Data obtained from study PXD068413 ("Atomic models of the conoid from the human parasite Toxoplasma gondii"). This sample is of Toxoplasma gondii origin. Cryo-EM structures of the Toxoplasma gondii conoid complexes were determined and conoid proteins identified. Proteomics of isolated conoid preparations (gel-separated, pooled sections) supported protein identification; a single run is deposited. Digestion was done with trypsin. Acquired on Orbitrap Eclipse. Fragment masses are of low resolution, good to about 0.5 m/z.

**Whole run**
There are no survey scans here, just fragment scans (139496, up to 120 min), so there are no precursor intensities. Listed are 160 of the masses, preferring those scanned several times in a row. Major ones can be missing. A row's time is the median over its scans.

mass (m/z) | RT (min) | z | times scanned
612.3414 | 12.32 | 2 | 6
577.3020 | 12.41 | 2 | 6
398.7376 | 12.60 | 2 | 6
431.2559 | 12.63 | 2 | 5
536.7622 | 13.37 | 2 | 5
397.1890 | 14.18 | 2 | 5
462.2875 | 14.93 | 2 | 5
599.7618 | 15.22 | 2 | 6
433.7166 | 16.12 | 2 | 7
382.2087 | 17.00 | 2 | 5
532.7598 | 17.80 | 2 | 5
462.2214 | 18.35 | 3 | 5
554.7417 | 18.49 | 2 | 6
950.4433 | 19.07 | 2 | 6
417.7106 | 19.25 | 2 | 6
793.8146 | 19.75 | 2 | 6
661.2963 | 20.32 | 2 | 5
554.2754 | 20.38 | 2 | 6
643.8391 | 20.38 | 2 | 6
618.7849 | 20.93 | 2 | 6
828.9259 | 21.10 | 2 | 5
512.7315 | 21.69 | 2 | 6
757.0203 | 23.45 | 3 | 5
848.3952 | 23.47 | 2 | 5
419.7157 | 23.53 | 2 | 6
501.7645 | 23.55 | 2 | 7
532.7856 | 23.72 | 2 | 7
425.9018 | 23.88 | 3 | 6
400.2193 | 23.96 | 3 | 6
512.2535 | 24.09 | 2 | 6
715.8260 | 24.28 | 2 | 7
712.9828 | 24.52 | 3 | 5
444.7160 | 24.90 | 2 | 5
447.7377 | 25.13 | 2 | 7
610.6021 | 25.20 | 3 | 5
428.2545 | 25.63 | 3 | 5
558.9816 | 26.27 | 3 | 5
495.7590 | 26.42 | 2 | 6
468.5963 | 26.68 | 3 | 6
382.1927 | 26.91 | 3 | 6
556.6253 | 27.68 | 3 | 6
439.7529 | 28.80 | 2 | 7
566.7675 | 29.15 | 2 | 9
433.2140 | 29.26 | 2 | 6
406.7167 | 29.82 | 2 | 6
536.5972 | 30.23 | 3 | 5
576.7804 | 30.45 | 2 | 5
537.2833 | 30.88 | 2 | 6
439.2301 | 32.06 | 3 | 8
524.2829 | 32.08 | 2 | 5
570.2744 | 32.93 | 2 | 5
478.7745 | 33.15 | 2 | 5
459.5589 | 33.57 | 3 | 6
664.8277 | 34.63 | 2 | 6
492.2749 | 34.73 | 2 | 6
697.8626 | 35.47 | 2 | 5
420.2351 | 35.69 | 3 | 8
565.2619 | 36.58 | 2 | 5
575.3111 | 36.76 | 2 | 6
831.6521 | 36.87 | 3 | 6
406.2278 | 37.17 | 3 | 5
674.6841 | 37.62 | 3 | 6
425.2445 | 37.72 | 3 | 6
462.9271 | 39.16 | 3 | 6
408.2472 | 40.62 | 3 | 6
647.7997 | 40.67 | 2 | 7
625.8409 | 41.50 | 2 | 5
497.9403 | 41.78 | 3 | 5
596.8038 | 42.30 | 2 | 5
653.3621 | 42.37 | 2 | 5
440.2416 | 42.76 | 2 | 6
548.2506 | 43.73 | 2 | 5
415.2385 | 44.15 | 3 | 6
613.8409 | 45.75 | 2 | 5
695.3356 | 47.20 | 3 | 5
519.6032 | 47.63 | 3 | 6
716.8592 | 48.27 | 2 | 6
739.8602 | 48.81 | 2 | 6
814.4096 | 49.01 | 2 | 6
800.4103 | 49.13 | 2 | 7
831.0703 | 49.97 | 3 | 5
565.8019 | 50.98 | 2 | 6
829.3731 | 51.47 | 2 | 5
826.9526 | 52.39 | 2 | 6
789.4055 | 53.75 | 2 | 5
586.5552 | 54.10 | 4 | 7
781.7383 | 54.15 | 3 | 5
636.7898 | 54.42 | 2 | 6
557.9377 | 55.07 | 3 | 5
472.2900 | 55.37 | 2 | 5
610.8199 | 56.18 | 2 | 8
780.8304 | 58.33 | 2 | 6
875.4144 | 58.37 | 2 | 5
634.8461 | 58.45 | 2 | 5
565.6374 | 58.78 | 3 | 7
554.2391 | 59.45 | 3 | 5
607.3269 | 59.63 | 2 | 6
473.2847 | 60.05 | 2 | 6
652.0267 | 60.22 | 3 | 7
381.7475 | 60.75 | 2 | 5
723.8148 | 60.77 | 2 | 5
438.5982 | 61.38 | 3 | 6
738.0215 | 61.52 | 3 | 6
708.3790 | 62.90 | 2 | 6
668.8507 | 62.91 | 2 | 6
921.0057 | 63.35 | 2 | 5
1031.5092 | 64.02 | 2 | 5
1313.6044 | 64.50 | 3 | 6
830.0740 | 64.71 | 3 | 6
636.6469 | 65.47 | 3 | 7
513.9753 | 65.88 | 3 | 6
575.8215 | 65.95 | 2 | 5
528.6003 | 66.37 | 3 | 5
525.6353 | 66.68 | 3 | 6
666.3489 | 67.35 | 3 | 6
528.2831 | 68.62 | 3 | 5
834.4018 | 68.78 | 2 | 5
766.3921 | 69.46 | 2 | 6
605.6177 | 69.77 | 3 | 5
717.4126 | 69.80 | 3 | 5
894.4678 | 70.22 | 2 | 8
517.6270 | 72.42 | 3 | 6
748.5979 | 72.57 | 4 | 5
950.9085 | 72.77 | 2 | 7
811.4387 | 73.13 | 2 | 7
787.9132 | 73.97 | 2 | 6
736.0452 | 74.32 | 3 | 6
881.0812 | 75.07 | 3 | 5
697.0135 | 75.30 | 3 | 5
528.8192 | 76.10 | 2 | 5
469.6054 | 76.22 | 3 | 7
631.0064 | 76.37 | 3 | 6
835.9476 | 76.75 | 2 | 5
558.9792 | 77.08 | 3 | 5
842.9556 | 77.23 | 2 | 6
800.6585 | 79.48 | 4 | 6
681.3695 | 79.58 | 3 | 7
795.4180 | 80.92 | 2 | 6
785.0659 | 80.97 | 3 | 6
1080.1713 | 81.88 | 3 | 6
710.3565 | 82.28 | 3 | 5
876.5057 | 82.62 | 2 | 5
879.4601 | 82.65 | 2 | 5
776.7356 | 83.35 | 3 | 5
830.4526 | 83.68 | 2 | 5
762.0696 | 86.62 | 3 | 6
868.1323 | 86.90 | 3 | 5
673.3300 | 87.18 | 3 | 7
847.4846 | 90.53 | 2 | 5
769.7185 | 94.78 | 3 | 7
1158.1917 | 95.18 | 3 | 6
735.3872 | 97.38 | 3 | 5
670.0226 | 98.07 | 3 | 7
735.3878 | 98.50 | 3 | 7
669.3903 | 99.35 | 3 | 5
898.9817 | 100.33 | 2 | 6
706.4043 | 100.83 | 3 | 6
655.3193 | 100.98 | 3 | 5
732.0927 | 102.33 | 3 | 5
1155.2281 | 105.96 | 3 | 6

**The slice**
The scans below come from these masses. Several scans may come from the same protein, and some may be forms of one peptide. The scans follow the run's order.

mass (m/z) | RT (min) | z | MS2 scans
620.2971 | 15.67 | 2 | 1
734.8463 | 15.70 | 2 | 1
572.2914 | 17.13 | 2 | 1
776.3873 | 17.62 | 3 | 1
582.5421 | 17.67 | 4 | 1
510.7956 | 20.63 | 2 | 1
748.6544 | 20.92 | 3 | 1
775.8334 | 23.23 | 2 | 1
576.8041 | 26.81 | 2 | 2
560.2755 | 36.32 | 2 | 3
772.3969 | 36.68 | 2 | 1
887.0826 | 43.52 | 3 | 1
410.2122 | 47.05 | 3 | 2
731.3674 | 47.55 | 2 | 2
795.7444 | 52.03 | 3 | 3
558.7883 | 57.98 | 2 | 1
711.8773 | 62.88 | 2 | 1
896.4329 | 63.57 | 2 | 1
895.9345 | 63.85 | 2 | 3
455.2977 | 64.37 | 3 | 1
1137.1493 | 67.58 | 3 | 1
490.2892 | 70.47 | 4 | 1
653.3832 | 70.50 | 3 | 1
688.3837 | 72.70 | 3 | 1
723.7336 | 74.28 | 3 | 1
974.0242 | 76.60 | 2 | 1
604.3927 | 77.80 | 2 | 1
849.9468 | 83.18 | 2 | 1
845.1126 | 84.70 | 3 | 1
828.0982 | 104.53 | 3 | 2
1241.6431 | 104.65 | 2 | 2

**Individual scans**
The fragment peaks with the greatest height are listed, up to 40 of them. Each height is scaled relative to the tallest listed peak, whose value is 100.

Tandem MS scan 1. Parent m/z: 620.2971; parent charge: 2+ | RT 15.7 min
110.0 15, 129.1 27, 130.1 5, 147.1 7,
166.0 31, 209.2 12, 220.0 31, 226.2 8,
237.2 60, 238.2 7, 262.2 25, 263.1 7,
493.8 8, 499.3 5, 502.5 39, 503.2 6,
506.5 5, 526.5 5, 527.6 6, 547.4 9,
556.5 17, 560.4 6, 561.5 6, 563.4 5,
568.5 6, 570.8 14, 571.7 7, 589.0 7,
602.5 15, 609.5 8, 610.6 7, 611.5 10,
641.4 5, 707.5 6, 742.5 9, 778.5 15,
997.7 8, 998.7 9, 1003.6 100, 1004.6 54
Leading candidate: VHPQASGWDSR
Conf.: 0.99
From: Protease prsW family protein (TGME49_215010, S8EZD4)
Fragment annotation: 110.0 [immonium H], 209.2 [a2+], 237.2 [b2+], 262.2 [y2+], 502.5 [y9++], 563.4 [y4+], 570.8 [y10++], 602.5 [b6-H2O+ or y5-H2O+], 611.5 [precursor-H2O++], 707.5 [y6+], 778.5 [y7+], 1003.6 [y9+], 1004.6 [y9+ iso1]

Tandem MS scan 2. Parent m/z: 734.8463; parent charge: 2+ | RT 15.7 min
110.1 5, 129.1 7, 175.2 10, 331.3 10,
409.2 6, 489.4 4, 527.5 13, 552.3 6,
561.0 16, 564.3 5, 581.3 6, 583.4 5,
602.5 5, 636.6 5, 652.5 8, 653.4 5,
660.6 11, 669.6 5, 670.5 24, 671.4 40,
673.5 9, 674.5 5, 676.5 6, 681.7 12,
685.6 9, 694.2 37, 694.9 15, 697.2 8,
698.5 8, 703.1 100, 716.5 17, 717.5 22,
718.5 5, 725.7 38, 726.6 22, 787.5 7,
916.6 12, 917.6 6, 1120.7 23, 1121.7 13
Leading candidate: EGVEHENAQELGR with an M+1 precursor
Conf.: 0.99
From: FAS1 domain-containing protein (TGME49_285272, S8F814)
Fragment annotation: 110.1 [immonium H], 175.2 [y1+], 527.5 [y9++], 552.3 [b5+], 602.5 [y5+], 673.5 [y6+], 674.5 [y6+ iso1], 725.7 [precursor-H2O++], 787.5 [y7+], 916.6 [y8+], 917.6 [y8+ iso1]

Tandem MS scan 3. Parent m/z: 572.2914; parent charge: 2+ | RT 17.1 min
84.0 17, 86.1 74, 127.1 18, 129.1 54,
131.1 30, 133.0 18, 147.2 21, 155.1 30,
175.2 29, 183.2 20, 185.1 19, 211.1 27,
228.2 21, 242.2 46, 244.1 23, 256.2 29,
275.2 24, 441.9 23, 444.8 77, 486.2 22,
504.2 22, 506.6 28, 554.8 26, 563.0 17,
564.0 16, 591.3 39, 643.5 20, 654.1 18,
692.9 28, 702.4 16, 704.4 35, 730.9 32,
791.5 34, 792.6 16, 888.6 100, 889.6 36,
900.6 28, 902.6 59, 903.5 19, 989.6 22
Leading candidate: GPTPSLSSGQGR
Conf.: 0.98
From: Cupin domain-containing protein (TGME49_213040, S8F8V9)
Fragment annotation: 86.1 [immonium L/I], 127.1 [a2+], 155.1 [b2+], 175.2 [y1+], 228.2 [a3+], 256.2 [b3+], 444.8 [y9++], 486.2 [y5-H2O+ or y10-H2O++], 504.2 [y5+], 591.3 [y6+], 704.4 [y7+], 791.5 [y8+], 792.6 [y8+ iso1], 888.6 [y9+], 889.6 [y9+ iso1], 989.6 [y10+]

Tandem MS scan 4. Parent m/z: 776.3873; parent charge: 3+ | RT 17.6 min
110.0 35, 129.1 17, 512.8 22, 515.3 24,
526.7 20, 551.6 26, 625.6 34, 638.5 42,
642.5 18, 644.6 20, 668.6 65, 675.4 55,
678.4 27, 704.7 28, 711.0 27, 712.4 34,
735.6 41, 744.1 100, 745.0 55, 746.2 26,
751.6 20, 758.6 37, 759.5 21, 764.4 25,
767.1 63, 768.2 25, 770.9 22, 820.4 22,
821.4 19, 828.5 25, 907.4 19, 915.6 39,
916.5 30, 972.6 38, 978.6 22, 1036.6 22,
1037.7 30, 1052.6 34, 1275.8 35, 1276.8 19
Leading candidate: REEAASPSSHPTVASPHASGVPR
Conf.: 0.90
From: Cupin domain-containing protein (TGME49_213040, S8F8V9)
Fragment annotation: 110.0 [immonium H], 129.1 [a1+], 515.3 [y5+], 526.7 [b10++], 625.6 [b12++], 638.5 [y13++ or y20+++], 644.6 [b6+], 675.4 [b13++], 711.0 [b14++], 820.4 [y8+], 828.5 [b8+], 907.4 [y9+ or b18++], 915.6 [b9+], 978.6 [y10+], 1052.6 [b10+], 1275.8 [y13+], 1276.8 [y13+ iso1]

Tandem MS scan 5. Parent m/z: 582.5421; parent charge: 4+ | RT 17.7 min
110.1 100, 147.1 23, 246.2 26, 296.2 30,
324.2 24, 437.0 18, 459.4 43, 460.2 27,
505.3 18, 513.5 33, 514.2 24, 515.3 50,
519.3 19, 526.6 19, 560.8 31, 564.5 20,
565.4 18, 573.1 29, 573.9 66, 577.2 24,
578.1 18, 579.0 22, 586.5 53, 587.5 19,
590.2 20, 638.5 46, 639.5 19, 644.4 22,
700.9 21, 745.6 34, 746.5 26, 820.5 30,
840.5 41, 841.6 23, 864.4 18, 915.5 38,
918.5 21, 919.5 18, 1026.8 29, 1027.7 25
Same neutral mass as scan 4, at another charge and at about the same time. Shared peaks include that scan's b6+, b9+, y5+ and y8+.
Leading candidate: REEAASPSSHPTVASPHASGVPR
Conf.: 0.90
From: Cupin domain-containing protein (TGME49_213040, S8F8V9)
Fragment annotation: 110.1 [immonium H], 515.3 [y5+], 586.5 [y6+], 587.5 [y6+ iso1], 590.2 [y12++], 638.5 [y13++], 644.4 [b6+], 745.6 [b15-H2O++], 820.5 [y8+], 915.5 [b9+]

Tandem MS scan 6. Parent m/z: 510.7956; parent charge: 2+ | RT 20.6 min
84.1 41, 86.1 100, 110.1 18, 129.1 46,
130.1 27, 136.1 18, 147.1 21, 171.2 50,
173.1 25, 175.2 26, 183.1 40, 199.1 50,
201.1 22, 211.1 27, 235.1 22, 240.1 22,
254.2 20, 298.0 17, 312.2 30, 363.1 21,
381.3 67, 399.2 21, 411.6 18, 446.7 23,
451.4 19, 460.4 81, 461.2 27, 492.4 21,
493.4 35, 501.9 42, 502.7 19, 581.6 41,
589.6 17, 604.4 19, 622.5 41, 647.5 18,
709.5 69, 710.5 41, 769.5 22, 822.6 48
Leading candidate: TPLSLGAPHK
Conf.: 0.99
From: Cupin domain-containing protein (TGME49_213040, S8F8V9)
Fragment annotation: 86.1 [immonium L/I], 110.1 [immonium H], 129.1 [y1-H2O+], 147.1 [y1+], 171.2 [a2+], 199.1 [b2+], 312.2 [b3+], 381.3 [y3+], 399.2 [b4+], 451.4 [y9-H2O++], 460.4 [y9++], 501.9 [precursor-H2O++], 604.4 [y6-H2O+], 622.5 [y6+], 709.5 [y7+], 710.5 [y7+ iso1], 822.6 [y8+]

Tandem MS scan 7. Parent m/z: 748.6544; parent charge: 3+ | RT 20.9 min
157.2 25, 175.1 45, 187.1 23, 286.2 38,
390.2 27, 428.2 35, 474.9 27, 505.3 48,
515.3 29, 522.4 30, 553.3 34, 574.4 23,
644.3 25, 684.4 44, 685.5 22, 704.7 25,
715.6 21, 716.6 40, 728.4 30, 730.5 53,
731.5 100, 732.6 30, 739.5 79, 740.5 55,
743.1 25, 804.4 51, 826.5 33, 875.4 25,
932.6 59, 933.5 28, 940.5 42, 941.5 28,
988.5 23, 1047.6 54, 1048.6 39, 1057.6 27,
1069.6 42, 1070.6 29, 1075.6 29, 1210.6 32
Leading candidate: GNSDREEAESVENSGEYSQR with an M+1 precursor
Conf.: 0.99
From: FAS1 domain-containing protein (TGME49_285272, S8F814)
Fragment annotation: 157.2 [y1-H2O+], 175.1 [y1+], 390.2 [y3+], 553.3 [y4+], 728.4 [y13++], 739.5 [y6+], 826.5 [y7+], 940.5 [y8+], 941.5 [y8+ iso1], 988.5 [b9+], 1057.6 [b10-H2O+], 1069.6 [y9+], 1070.6 [y9+ iso1], 1075.6 [b10+]

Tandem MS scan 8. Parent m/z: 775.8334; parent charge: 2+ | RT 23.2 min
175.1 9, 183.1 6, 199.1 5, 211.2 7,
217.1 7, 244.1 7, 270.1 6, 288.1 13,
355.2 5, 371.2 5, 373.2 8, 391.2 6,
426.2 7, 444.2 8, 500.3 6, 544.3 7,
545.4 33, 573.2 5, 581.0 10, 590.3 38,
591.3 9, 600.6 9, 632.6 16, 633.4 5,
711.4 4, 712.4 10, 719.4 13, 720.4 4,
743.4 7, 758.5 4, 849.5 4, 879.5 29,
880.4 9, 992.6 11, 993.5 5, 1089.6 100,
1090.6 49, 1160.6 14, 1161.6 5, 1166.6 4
Leading candidate: SSSEAPLC[+57.0215]EPASC[+57.0215]R
Conf.: 0.99
From: Cupin domain-containing protein (TGME49_213040, S8F8V9)
Fragment annotation: 175.1 [b2+ or y1+], 244.1 [b3-H2O+], 373.2 [b4-H2O+], 391.2 [b4+], 444.2 [b5-H2O+], 545.4 [y9++], 573.2 [y5-NH3+], 581.0 [y10++], 590.3 [y5+], 591.3 [y5+ iso1], 719.4 [y6+], 720.4 [y6+ iso1], 879.5 [y7+], 880.4 [y7+ iso1], 992.6 [y8+], 993.5 [y8+ iso1], 1089.6 [y9+], 1090.6 [y9+ iso1], 1160.6 [y10+], 1161.6 [y10+ iso1]

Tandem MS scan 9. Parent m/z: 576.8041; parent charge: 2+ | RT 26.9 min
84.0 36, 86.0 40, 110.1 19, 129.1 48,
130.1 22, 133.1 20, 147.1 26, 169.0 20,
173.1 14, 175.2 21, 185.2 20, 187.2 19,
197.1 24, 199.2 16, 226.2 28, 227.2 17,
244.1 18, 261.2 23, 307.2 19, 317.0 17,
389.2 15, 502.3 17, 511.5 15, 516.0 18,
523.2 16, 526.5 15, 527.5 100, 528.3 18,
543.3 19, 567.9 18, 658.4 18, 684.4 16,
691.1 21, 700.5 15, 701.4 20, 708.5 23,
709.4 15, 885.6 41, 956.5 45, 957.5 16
Leading candidate: VPAGGLDEAAPR
Conf.: 0.99
From: Cupin domain-containing protein (TGME49_213040, S8F8V9)
Fragment annotation: 86.0 [immonium L/I], 175.2 [y1+], 197.1 [b2+], 307.2 [b4-H2O+], 527.5 [y11++], 543.3 [y5+], 567.9 [precursor-H2O++], 658.4 [y6+], 885.6 [y9+], 956.5 [y10+], 957.5 [y10+ iso1]

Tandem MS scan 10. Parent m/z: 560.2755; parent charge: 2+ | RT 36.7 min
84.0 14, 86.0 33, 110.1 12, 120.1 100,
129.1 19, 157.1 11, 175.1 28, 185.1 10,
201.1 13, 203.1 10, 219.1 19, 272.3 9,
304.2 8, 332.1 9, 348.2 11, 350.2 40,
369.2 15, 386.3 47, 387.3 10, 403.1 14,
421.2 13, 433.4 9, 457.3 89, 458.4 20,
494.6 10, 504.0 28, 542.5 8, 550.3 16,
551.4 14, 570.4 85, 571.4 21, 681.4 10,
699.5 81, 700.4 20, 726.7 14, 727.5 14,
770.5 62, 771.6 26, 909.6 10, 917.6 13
Leading candidate: SDFAEIAPNR
Conf.: 0.99
From: Cupin domain-containing protein (TGME49_213040, S8F8V9)
Fragment annotation: 86.0 [immonium L/I], 120.1 [immonium F], 157.1 [y1-H2O+], 175.1 [a2+ or y1+], 185.1 [b2-H2O+], 203.1 [b2+], 272.3 [y2-NH3+], 332.1 [b3-H2O+], 350.2 [b3+], 369.2 [y3-NH3+], 386.3 [y3+], 387.3 [y3+ iso1], 421.2 [b4+], 457.3 [y4+], 458.4 [y4+ iso1], 550.3 [b5+], 570.4 [y5+], 571.4 [y5+ iso1], 681.4 [y6-H2O+], 699.5 [y6+], 700.4 [y6+ iso1], 770.5 [y7+], 771.6 [y7+ iso1], 917.6 [y8+]

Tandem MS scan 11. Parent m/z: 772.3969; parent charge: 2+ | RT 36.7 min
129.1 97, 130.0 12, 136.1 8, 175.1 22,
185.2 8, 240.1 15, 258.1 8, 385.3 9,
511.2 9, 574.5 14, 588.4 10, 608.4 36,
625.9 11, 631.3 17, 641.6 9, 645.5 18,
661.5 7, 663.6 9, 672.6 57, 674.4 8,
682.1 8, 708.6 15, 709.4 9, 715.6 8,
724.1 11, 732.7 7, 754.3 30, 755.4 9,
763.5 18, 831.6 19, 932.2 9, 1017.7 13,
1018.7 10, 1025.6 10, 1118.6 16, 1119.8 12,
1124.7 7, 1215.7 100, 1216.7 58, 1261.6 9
Leading candidate: AEKPTGEWASLAQR
Conf.: 0.99
From: Protease prsW family protein (TGME49_215010, S8EZD4)
Fragment annotation: 175.1 [y1+], 574.5 [y5+], 608.4 [y11++], 645.5 [y6+], 663.6 [y12-H2O++], 672.6 [y12++], 763.5 [precursor-H2O++], 831.6 [y7+], 1017.7 [y9+], 1018.7 [y9+ iso1], 1118.6 [y10+], 1119.8 [y10+ iso1], 1215.7 [y11+], 1216.7 [y11+ iso1]

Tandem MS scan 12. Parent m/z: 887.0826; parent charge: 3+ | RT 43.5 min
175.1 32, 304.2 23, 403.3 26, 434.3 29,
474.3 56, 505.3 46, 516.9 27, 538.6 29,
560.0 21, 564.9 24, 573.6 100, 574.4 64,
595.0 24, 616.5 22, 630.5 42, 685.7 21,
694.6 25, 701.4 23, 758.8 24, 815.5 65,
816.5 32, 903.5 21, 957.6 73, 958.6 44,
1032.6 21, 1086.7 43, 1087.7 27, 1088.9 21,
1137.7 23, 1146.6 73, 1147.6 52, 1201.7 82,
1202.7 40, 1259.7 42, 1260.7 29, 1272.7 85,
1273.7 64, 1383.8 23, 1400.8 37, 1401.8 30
Leading candidate: APGAHAPEGDENIQADEAANQVAVER
Conf.: 0.99
From: Cupin domain-containing protein (TGME49_213040, S8F8V9)
Fragment annotation: 175.1 [y1+], 304.2 [y2+], 403.3 [y3+], 434.3 [b5+], 474.3 [y4+], 505.3 [b6+], 516.9 [b11++], 564.9 [b12-H2O++], 573.6 [y5+ or b12++], 630.5 [b13++], 685.7 [b14-H2O++ or b14-NH3++], 694.6 [b14++], 815.5 [y7+], 816.5 [y7+ iso1], 903.5 [b10+], 957.6 [y9+], 958.6 [y9+ iso1], 1032.6 [b11+], 1086.7 [y10+], 1087.7 [y10+ iso1], 1146.6 [b12+], 1147.6 [b12+ iso1], 1201.7 [y11+], 1202.7 [y11+ iso1], 1259.7 [b13+], 1260.7 [b13+ iso1], 1272.7 [y12+], 1273.7 [y12+ iso1], 1383.8 [y13-NH3+], 1400.8 [y13+], 1401.8 [y13+ iso1]

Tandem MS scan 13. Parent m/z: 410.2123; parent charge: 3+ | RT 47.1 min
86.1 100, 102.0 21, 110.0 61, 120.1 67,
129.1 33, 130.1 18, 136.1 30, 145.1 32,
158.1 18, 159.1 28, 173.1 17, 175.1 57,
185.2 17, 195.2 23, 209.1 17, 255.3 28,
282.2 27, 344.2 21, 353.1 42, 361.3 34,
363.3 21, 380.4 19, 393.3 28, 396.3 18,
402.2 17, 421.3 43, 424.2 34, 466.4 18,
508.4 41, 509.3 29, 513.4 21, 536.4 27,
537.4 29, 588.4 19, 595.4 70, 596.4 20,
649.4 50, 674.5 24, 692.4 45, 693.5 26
Leading candidate: ASGHALPSFWR
Conf.: 0.99
From: Protease prsW family protein (TGME49_215010, S8EZD4)
Fragment annotation: 86.1 [immonium L/I], 110.0 [immonium H], 120.1 [immonium F], 175.1 [y1+], 344.2 [y2-NH3+], 353.1 [b4+], 361.3 [y2+], 424.2 [b5+], 508.4 [y3+], 537.4 [b6+], 595.4 [y4+], 596.4 [y4+ iso1], 692.4 [y5+], 693.5 [y5+ iso1]

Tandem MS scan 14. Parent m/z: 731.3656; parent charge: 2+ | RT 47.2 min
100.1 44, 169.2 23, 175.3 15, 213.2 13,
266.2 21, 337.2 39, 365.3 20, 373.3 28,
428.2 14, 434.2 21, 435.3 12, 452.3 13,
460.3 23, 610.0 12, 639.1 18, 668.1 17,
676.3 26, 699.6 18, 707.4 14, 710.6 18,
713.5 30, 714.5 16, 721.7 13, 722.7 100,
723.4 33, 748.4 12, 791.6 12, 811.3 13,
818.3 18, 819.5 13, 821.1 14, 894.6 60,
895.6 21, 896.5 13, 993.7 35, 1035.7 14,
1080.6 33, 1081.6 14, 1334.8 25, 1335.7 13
Leading candidate: QGPVSVFASESPEK
Conf.: 0.99
From: Transmembrane protein (TGME49_213570, S8FC25)
Fragment annotation: 169.2 [b2-NH3+], 266.2 [b3-NH3+], 365.3 [b4-NH3+], 373.3 [y3+], 452.3 [b5-NH3+], 460.3 [y4+], 639.1 [y12++], 676.3 [y6+], 722.7 [precursor-H2O++], 894.6 [y8+], 895.6 [y8+ iso1], 993.7 [y9+], 1080.6 [y10+], 1081.6 [y10+ iso1]

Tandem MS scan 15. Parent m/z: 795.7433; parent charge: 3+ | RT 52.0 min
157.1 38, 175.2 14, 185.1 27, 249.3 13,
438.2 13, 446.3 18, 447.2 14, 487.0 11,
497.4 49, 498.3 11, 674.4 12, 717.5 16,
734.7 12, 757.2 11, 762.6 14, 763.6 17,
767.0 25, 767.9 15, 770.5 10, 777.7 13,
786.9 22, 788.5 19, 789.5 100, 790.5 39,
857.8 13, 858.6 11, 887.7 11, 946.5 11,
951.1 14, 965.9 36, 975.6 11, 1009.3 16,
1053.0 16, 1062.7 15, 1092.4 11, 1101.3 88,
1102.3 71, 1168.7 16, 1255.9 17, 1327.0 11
Leading candidate: SPPSSPSANPHASPALVASALPSSR
Conf.: 0.99
From: Protease prsW family protein (TGME49_215010, S8EZD4)
Fragment annotation: 157.1 [a2+ or y1-H2O+], 175.2 [y1+], 185.1 [b2+], 438.2 [b5-H2O+], 446.3 [y4+], 717.5 [y7+], 734.7 [y23+++], 767.0 [y24+++], 770.5 [y8-H2O+], 788.5 [y8+], 789.5 [precursor-H2O+++], 887.7 [y9+], 965.9 [y20++], 1009.3 [y21++], 1053.0 [y22++], 1062.7 [b23++], 1101.3 [y23++], 1168.7 [y12+]

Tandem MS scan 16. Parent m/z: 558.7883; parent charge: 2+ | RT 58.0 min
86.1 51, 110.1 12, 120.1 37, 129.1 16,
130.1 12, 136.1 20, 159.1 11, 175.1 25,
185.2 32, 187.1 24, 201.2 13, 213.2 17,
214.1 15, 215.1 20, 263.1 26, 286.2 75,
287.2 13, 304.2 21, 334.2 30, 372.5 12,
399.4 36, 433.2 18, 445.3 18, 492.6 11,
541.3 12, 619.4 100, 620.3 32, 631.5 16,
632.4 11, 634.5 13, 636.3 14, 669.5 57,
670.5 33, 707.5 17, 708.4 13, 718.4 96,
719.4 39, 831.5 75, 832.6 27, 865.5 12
Leading candidate: ADVLVWEER
Conf.: 0.99
From: Protease prsW family protein (TGME49_215010, S8EZD4)
Fragment annotation: 86.1 [immonium L/I], 175.1 [y1+], 187.1 [b2+], 286.2 [b3+], 304.2 [y2+], 399.4 [b4+], 433.2 [y3+], 619.4 [y4+], 620.3 [y4+ iso1], 718.4 [y5+], 719.4 [y5+ iso1], 831.5 [y6+], 832.6 [y6+ iso1]

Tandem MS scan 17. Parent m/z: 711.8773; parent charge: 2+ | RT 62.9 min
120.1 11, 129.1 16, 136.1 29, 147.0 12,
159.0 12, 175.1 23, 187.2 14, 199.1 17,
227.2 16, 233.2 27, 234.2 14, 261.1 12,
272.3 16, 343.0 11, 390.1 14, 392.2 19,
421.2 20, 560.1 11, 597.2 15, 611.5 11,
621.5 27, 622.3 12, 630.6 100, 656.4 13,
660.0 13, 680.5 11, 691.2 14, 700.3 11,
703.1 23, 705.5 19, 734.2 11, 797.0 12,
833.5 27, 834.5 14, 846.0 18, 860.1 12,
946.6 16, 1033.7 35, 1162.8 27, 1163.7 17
Leading candidate: YPESLQTLVSASK
Conf.: 0.99
From: Cupin domain-containing protein (TGME49_213040, S8F8V9)
Fragment annotation: 129.1 [y1-H2O+], 147.0 [y1+], 233.2 [a2+], 261.1 [b2+], 390.1 [b3+], 392.2 [y4+], 630.6 [y12++], 700.3 [b6-H2O+], 703.1 [precursor-H2O++], 705.5 [y7+], 833.5 [y8+], 834.5 [y8+ iso1], 946.6 [y9+], 1033.7 [y10+], 1162.8 [y11+], 1163.7 [y11+ iso1]

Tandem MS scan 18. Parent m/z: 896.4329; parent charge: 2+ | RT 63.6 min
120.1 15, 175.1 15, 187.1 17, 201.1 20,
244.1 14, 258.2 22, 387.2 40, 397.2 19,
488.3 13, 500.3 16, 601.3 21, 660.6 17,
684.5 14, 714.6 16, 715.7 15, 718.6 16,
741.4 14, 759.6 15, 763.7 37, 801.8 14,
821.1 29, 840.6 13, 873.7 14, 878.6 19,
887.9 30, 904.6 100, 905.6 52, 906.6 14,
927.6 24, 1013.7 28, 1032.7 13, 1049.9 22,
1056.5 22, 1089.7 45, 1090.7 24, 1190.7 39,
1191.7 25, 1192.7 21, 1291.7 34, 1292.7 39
Leading candidate: DAAELTTGQPFAGEVER with an M+1 precursor
Conf.: 0.99
From: Transmembrane protein (TGME49_220430, S8F8R2)
Fragment annotation: 120.1 [immonium F], 175.1 [y1+], 187.1 [b2+], 258.2 [b3+], 387.2 [b4+], 500.3 [b5+], 601.3 [b6+], 684.5 [b7-H2O+], 741.4 [b8-H2O+], 887.9 [precursor-NH3++], 904.6 [y8+], 905.6 [y8+ iso1], 1032.7 [y9+], 1089.7 [y10+], 1090.7 [y10+ iso1], 1190.7 [y11+], 1191.7 [y11+ iso1], 1291.7 [y12+]

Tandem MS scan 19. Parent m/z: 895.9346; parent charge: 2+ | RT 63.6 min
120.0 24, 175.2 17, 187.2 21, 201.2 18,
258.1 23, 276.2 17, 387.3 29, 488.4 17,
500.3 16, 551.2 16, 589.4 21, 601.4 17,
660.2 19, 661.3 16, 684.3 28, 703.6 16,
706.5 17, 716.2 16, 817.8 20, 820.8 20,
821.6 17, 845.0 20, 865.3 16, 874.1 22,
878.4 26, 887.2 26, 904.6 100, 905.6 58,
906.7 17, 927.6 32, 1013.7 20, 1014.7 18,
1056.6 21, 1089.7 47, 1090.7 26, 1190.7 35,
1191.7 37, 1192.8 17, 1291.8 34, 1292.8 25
Leading candidate: DAAELTTGQPFAGEVER
Conf.: 0.99
From: Transmembrane protein (TGME49_220430, S8F8R2)
Fragment annotation: 175.2 [y1+], 187.2 [b2+], 258.1 [b3+], 387.3 [b4+], 500.3 [b5+], 589.4 [y5+], 601.4 [b6+], 684.3 [b7-H2O+], 887.2 [precursor-H2O++], 904.6 [y8+], 905.6 [y8+ iso1], 1089.7 [y10+], 1090.7 [y10+ iso1], 1190.7 [y11+], 1291.8 [y12+], 1292.8 [y12+ iso1]

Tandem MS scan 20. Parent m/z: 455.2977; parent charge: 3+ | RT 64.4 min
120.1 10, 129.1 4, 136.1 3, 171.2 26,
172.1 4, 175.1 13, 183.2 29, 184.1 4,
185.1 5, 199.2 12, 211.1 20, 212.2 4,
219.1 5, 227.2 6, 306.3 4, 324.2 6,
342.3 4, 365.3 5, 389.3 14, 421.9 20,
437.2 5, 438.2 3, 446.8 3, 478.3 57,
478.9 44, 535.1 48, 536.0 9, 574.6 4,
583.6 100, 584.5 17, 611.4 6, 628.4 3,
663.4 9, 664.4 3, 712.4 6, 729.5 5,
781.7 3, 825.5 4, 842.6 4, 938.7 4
Leading candidate: VVPIILTSPLRR
Conf.: 0.99
From: Cupin domain-containing protein (TGME49_213040, S8F8V9)
Fragment annotation: 171.2 [a2+], 175.1 [y1+], 199.2 [b2+], 365.3 [y6++], 389.3 [y10+++], 421.9 [y7++], 478.3 [y8++], 535.1 [y9++], 583.6 [y10++], 611.4 [y5-NH3+], 628.4 [y5+], 712.4 [y6-NH3+], 729.5 [y6+], 825.5 [y7-NH3+], 842.6 [y7+]

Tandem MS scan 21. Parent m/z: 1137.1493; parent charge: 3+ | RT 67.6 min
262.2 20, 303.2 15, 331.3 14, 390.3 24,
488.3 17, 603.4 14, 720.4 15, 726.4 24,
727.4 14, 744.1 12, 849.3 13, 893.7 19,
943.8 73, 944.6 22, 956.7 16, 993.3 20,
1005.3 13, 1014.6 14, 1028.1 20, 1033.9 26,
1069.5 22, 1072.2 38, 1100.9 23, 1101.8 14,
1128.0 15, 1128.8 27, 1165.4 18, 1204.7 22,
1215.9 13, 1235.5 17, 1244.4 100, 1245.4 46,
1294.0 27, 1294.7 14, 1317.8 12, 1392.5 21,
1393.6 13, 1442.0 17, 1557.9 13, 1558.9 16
Leading candidate: unassigned

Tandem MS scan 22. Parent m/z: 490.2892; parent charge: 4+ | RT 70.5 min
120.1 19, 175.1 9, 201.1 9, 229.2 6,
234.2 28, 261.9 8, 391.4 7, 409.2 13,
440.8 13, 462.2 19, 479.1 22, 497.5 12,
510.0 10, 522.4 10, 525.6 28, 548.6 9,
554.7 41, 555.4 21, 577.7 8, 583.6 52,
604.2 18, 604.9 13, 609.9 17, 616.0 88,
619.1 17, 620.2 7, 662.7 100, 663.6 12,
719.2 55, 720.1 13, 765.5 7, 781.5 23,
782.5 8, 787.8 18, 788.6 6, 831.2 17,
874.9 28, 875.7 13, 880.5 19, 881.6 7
Leading candidate: LPSSHISAFPRPLPLLGR
Conf.: 0.99
From: Cupin domain-containing protein (TGME49_213040, S8F8V9)
Fragment annotation: 120.1 [immonium F], 175.1 [y1+], 261.9 [b5++], 510.0 [y9++], 522.4 [b5+], 525.6 [y14+++], 554.7 [y15+++], 555.4 [y5+], 583.6 [y10++ or y16+++], 616.0 [y17+++], 619.1 [y11++], 662.7 [y12++], 719.2 [y13++], 765.5 [y7+], 787.8 [y14++], 831.2 [y15++], 874.9 [y16++]

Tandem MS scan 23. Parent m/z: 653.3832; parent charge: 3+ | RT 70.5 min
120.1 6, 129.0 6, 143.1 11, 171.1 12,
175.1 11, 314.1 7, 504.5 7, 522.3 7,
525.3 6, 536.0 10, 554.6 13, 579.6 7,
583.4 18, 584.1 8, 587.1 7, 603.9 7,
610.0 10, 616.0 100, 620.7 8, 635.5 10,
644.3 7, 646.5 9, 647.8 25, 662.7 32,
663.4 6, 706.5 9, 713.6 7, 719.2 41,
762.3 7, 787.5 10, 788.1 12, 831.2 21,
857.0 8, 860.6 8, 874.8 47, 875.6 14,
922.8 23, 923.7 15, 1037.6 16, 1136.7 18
Same neutral mass as scan 22, at another charge and at about the same time. Recurring here: that scan's y1+, y12++, y13++, y14++, y15++, y15+++, y16++ and y17+++.
Leading candidate: LPSSHISAFPRPLPLLGR
Conf.: 0.99
From: Cupin domain-containing protein (TGME49_213040, S8F8V9)
Fragment annotation: 120.1 [immonium F], 175.1 [y1+], 504.5 [b5-H2O+], 522.3 [b5+], 554.6 [y15+++], 583.4 [y10++ or y16+++], 616.0 [y17+++], 635.5 [b6+], 647.8 [precursor-H2O+++], 662.7 [y12++], 719.2 [y13++], 787.5 [y14++], 831.2 [y15++], 874.8 [y16++], 1037.6 [b10+]

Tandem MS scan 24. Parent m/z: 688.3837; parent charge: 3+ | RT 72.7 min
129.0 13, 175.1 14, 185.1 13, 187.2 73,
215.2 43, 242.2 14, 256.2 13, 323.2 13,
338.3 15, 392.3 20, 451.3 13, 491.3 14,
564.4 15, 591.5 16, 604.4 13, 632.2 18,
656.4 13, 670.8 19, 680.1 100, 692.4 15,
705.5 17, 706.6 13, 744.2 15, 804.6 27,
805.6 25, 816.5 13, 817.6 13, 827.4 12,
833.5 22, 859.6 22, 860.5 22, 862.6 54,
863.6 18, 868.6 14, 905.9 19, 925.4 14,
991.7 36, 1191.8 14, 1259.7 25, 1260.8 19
Relative to scan 17, the neutral mass is about 640.39 Da heavier. Recurring here: that scan's y4+, y7+ and y8+.
Leading candidate: TLLQGKYPESLQTLVSASK
Conf.: 0.99
From: Cupin domain-containing protein (TGME49_213040, S8F8V9)
Fragment annotation: 187.2 [a2+], 215.2 [b2+], 392.3 [y4+], 451.3 [b8++], 491.3 [y5+], 604.4 [y6+], 680.1 [b12++], 705.5 [y7+], 804.6 [b7+ or y15++], 816.5 [y8-NH3+], 833.5 [y8+], 859.6 [y16-H2O++], 868.6 [y16++], 925.4 [y17++], 1259.7 [y12+], 1260.8 [y12+ iso1]

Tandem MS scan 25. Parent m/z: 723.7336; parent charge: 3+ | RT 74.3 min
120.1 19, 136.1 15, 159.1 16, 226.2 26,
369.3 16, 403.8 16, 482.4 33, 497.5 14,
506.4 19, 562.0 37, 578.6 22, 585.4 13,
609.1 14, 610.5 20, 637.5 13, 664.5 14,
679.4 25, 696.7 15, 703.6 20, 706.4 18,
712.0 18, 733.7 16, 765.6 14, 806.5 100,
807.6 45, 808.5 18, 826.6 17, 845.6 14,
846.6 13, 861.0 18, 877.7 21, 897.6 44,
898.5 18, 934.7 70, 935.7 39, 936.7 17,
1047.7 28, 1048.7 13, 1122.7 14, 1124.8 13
Leading candidate: LDVHLTM[+15.9949]APQLGAPVQPPLR
Conf.: 0.99
From: Cupin domain-containing protein (TGME49_213040, S8F8V9)
Fragment annotation: 403.8 [y7++], 482.4 [y4+], 562.0 [b10++], 578.6 [b5+], 610.5 [y5+], 679.4 [b6+], 806.5 [y7+], 807.6 [y7+ iso1], 826.6 [b7+], 877.7 [y8+], 897.6 [b8+], 898.5 [b8+ iso1], 934.7 [y9+], 935.7 [y9+ iso1], 1047.7 [y10+], 1048.7 [y10+ iso1], 1122.7 [b10+]

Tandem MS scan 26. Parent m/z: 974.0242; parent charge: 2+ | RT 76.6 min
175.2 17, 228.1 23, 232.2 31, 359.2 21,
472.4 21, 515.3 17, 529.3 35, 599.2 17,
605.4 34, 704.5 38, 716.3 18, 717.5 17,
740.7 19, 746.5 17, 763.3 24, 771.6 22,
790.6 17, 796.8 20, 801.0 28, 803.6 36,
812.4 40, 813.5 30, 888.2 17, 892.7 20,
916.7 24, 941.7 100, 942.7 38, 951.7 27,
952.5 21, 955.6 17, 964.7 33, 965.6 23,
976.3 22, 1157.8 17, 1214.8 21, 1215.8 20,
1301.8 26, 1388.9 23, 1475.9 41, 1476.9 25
Leading candidate: SSALLSSSGGLALVVSENQK
Conf.: 0.99
From: Cupin domain-containing protein (TGME49_213040, S8F8V9)
Fragment annotation: 175.2 [b2+], 228.1 [b3-H2O+], 359.2 [b4+], 472.4 [b5+], 605.4 [y5+], 704.5 [y6+], 790.6 [b9+], 803.6 [y7+], 916.7 [y8+], 964.7 [precursor-H2O++], 1157.8 [y11+], 1214.8 [y12+], 1215.8 [y12+ iso1], 1301.8 [y13+], 1388.9 [y14+], 1475.9 [y15+], 1476.9 [y15+ iso1]

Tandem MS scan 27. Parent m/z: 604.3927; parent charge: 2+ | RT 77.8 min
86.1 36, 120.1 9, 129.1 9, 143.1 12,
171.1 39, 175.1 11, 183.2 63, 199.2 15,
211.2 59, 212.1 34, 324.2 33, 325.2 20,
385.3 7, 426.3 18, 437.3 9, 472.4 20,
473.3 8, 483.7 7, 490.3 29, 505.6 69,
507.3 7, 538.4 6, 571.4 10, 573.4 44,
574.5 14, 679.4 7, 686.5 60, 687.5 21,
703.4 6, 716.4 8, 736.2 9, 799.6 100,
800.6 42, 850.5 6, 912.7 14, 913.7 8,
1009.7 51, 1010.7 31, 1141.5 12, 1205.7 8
Relative to scan 20, this peptide measures about 156.10 Da lighter. Recurring here: that scan's b2+ and y1+. Shifted by that mass, divided by the ion's charge: scan 20's y5+ to 472.4 (y4+ here), y6+ to 573.4 (y5+ here), y7+ to 686.5 (y6+ here), y10++ to 505.6 (y9++ here).
Leading candidate: VVPIILTSPLR
Conf.: 0.99
From: Cupin domain-containing protein (TGME49_213040, S8F8V9)
Fragment annotation: 86.1 [immonium L/I], 171.1 [a2+], 175.1 [y1+], 199.2 [b2+], 385.3 [y3+], 472.4 [y4+], 473.3 [y4+ iso1], 505.6 [y9++], 573.4 [y5+], 574.5 [y5+ iso1], 686.5 [y6+], 687.5 [y6+ iso1], 799.6 [y7+], 800.6 [y7+ iso1], 912.7 [y8+], 913.7 [y8+ iso1], 1009.7 [y9+], 1010.7 [y9+ iso1]

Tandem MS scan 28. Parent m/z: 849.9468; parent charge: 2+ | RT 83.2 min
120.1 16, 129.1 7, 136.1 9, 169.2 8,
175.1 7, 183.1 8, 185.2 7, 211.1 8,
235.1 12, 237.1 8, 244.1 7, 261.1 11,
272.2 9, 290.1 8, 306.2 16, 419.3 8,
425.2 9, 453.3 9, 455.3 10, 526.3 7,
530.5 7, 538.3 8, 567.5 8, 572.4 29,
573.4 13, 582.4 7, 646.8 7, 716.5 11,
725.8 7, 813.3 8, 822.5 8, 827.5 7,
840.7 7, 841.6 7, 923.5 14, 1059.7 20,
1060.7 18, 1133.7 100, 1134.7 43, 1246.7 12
Leading candidate: YAAFLPITTSTNFPR
Conf.: 0.99
From: FAS1 domain-containing protein (TGME49_285272, S8F814)
Fragment annotation: 120.1 [immonium F], 175.1 [y1+], 235.1 [b2+], 272.2 [y2+], 306.2 [b3+], 419.3 [y3+], 425.2 [a4+], 453.3 [b4+], 538.3 [a5+], 567.5 [y10++], 822.5 [y7+], 923.5 [y8+], 1133.7 [y10+], 1134.7 [y10+ iso1], 1246.7 [y11+]

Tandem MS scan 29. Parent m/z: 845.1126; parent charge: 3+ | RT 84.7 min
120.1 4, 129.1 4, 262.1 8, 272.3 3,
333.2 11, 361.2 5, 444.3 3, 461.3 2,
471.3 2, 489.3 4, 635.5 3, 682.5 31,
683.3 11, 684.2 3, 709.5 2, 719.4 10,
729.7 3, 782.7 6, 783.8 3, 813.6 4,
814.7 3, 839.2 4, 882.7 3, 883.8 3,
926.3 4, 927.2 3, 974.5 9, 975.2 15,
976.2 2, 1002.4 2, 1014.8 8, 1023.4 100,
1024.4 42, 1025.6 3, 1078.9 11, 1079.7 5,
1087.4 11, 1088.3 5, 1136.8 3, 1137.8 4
Leading candidate: FGGVQPPSSLFFVSPSAVTAERPR
Conf.: 0.90
From: Cupin domain-containing protein (TGME49_213040, S8F8V9)
Fragment annotation: 262.1 [b3+], 272.3 [y2+], 333.2 [a4+], 361.2 [b4+], 461.3 [a5+], 471.3 [b5-H2O+], 489.3 [b5+], 635.5 [y12++], 682.5 [b13++ or y19+++], 683.3 [b7+], 684.2 [b7+ iso1], 719.4 [y20-H2O+++ or y20-NH3+++], 782.7 [y14++], 882.7 [y16++], 926.3 [y17++], 974.5 [y18++], 1023.4 [y19++], 1078.9 [y20-NH3++], 1087.4 [y20++], 1136.8 [y21++]

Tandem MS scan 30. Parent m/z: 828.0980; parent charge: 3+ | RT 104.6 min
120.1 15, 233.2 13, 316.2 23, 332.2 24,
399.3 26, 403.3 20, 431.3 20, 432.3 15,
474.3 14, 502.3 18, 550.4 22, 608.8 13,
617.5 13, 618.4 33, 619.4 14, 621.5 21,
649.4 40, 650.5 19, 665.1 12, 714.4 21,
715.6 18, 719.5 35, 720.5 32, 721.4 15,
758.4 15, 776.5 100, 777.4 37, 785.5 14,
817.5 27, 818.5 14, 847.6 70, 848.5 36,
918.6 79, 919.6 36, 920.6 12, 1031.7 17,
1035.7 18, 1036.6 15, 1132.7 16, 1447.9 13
Leading candidate: FAPYAVAPAFPFATLAAGTGETGVR
Conf.: 0.99
From: Protease prsW family protein (TGME49_215010, S8EZD4)
Fragment annotation: 120.1 [immonium F], 316.2 [b3+], 550.4 [b5+], 618.4 [y6+], 619.4 [y6+ iso1], 621.5 [a6+], 649.4 [b6+], 650.5 [b6+ iso1], 719.5 [y7+], 776.5 [y8+], 777.4 [y8+ iso1], 817.5 [b8+], 847.6 [y9+], 848.5 [y9+ iso1], 918.6 [y10+], 919.6 [y10+ iso1], 1031.7 [y11+], 1035.7 [b10+], 1132.7 [y12+ or b11+], 1447.9 [y15+]

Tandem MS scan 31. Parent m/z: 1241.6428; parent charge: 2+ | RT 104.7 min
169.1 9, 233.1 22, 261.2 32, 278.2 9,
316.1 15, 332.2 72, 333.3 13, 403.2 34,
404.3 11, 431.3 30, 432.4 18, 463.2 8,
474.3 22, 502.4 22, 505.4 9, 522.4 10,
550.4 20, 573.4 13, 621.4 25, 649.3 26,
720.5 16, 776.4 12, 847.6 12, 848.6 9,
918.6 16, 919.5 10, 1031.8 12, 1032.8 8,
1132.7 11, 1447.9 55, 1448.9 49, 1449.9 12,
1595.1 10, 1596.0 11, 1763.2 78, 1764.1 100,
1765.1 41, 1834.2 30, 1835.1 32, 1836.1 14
Same neutral mass as scan 30, in a different charge state and at about the same time. The peaks in common include scan 30's b3+, b5+, b6+, y8+, y9+, y10+, y11+ and y15+.
Leading candidate: FAPYAVAPAFPFATLAAGTGETGVR
Conf.: 0.99
From: Protease prsW family protein (TGME49_215010, S8EZD4)
Fragment annotation: 316.1 [b3+], 522.4 [a5+], 550.4 [b5+], 621.4 [a6+], 649.3 [b6+], 720.5 [b7+], 776.4 [y8+], 847.6 [y9+], 918.6 [y10+], 919.5 [y10+ iso1], 1031.8 [y11+], 1032.8 [y11+ iso1], 1132.7 [b11+ or y12+], 1447.9 [y15+], 1448.9 [y15+ iso1], 1595.1 [y16+], 1596.0 [y16+ iso1], 1763.2 [y18+], 1764.1 [b18+], 1765.1 [b18+ iso1], 1834.2 [y19+], 1835.1 [y19+ iso1]

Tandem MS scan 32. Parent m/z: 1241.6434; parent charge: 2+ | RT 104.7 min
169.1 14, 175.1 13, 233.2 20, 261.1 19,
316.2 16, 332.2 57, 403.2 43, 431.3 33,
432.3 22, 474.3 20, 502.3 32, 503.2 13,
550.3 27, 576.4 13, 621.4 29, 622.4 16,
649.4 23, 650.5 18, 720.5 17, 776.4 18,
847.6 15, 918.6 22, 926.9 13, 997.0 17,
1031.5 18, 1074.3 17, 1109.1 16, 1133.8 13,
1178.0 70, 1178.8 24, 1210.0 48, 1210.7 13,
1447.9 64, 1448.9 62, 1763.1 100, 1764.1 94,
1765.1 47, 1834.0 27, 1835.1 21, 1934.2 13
The same neutral mass as scan 30, in a different charge state and at about the same time. The peaks in common include that scan's b3+, b5+, b6+, y8+, y9+, y10+, y11+ and y15+.
Leading candidate: FAPYAVAPAFPFATLAAGTGETGVR
Conf.: 0.99
From: Protease prsW family protein (TGME49_215010, S8EZD4)
Fragment annotation: 175.1 [y1+], 316.2 [b3+], 550.3 [b5+], 621.4 [a6+], 649.4 [b6+], 720.5 [b7+], 776.4 [y8+], 847.6 [y9+], 918.6 [y10+], 1031.5 [y11+], 1447.9 [y15+], 1448.9 [y15+ iso1], 1763.1 [y18+], 1764.1 [y18+ iso1], 1834.0 [y19+], 1835.1 [y19+ iso1]

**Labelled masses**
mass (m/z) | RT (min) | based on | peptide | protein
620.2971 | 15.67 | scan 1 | VHPQASGWDSR | Protease prsW family protein (S8EZD4)
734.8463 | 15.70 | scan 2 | EGVEHENAQELGR with an M+1 precursor | FAS1 domain-containing protein (S8F814)
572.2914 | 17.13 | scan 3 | GPTPSLSSGQGR | Cupin domain-containing protein (S8F8V9)
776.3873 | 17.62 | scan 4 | REEAASPSSHPTVASPHASGVPR | Cupin domain-containing protein (S8F8V9)
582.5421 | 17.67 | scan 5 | REEAASPSSHPTVASPHASGVPR | Cupin domain-containing protein (S8F8V9)
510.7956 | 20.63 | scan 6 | TPLSLGAPHK | Cupin domain-containing protein (S8F8V9)
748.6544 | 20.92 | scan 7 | GNSDREEAESVENSGEYSQR with an M+1 precursor | FAS1 domain-containing protein (S8F814)
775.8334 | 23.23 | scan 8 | SSSEAPLC[+57.0215]EPASC[+57.0215]R | Cupin domain-containing protein (S8F8V9)
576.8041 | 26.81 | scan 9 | VPAGGLDEAAPR | Cupin domain-containing protein (S8F8V9)
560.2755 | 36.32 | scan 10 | SDFAEIAPNR | Cupin domain-containing protein (S8F8V9)
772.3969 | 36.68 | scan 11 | AEKPTGEWASLAQR | Protease prsW family protein (S8EZD4)
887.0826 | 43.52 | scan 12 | APGAHAPEGDENIQADEAANQVAVER | Cupin domain-containing protein (S8F8V9)
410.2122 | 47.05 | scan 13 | ASGHALPSFWR | Protease prsW family protein (S8EZD4)
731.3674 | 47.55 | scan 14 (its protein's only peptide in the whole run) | QGPVSVFASESPEK | Transmembrane protein (S8FC25) (rests on one peptide)
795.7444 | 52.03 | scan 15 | SPPSSPSANPHASPALVASALPSSR | Protease prsW family protein (S8EZD4)
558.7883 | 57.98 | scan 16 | ADVLVWEER | Protease prsW family protein (S8EZD4)
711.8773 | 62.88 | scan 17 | YPESLQTLVSASK | Cupin domain-containing protein (S8F8V9)
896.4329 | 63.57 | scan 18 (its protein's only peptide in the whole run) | DAAELTTGQPFAGEVER with an M+1 precursor | Transmembrane protein (S8F8R2) (rests on one peptide)
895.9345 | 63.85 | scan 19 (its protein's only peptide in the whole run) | DAAELTTGQPFAGEVER | Transmembrane protein (S8F8R2) (rests on one peptide)
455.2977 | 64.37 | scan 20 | VVPIILTSPLRR | Cupin domain-containing protein (S8F8V9)
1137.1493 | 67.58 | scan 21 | unknown | -
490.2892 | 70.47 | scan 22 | LPSSHISAFPRPLPLLGR | Cupin domain-containing protein (S8F8V9)
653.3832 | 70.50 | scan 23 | LPSSHISAFPRPLPLLGR | Cupin domain-containing protein (S8F8V9)
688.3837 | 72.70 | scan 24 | TLLQGKYPESLQTLVSASK | Cupin domain-containing protein (S8F8V9)
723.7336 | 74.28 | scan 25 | LDVHLTM[+15.9949]APQLGAPVQPPLR | Cupin domain-containing protein (S8F8V9)
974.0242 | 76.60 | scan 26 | SSALLSSSGGLALVVSENQK | Cupin domain-containing protein (S8F8V9)
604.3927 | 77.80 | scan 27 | VVPIILTSPLR | Cupin domain-containing protein (S8F8V9)
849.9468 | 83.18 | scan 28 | YAAFLPITTSTNFPR | FAS1 domain-containing protein (S8F814)
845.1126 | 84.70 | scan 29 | FGGVQPPSSLFFVSPSAVTAERPR | Cupin domain-containing protein (S8F8V9)
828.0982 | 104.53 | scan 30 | FAPYAVAPAFPFATLAAGTGETGVR | Protease prsW family protein (S8EZD4)
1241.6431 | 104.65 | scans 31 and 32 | FAPYAVAPAFPFATLAAGTGETGVR | Protease prsW family protein (S8EZD4)

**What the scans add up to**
- Scans 1, 11, 13, 15, 16, 30, 31 and 32: 6 peptides of Protease prsW family protein (TGME49_215010, S8EZD4). These scans cover residues 157-181, 693-703, 793-803, 842-875 and 908-921 of its 921 residues.
- Scans 2, 7 and 28: 3 peptides of FAS1 domain-containing protein (TGME49_285272, S8F814). These scans cover residues 574-586, 619-633 and 641-660 of its 706 residues.
- Scans 3, 4, 5, 6, 8, 9, 10, 12, 17, 20, 22, 23, 24, 25, 26, 27 and 29: 15 peptides of Cupin domain-containing protein (TGME49_213040, S8F8V9). These scans cover residues 168-179, 204-215, 276-299, 462-491, 526-544, 668-693, 714-733, 739-748, 783-819, 854-871 and 892-903 of its 1825 residues.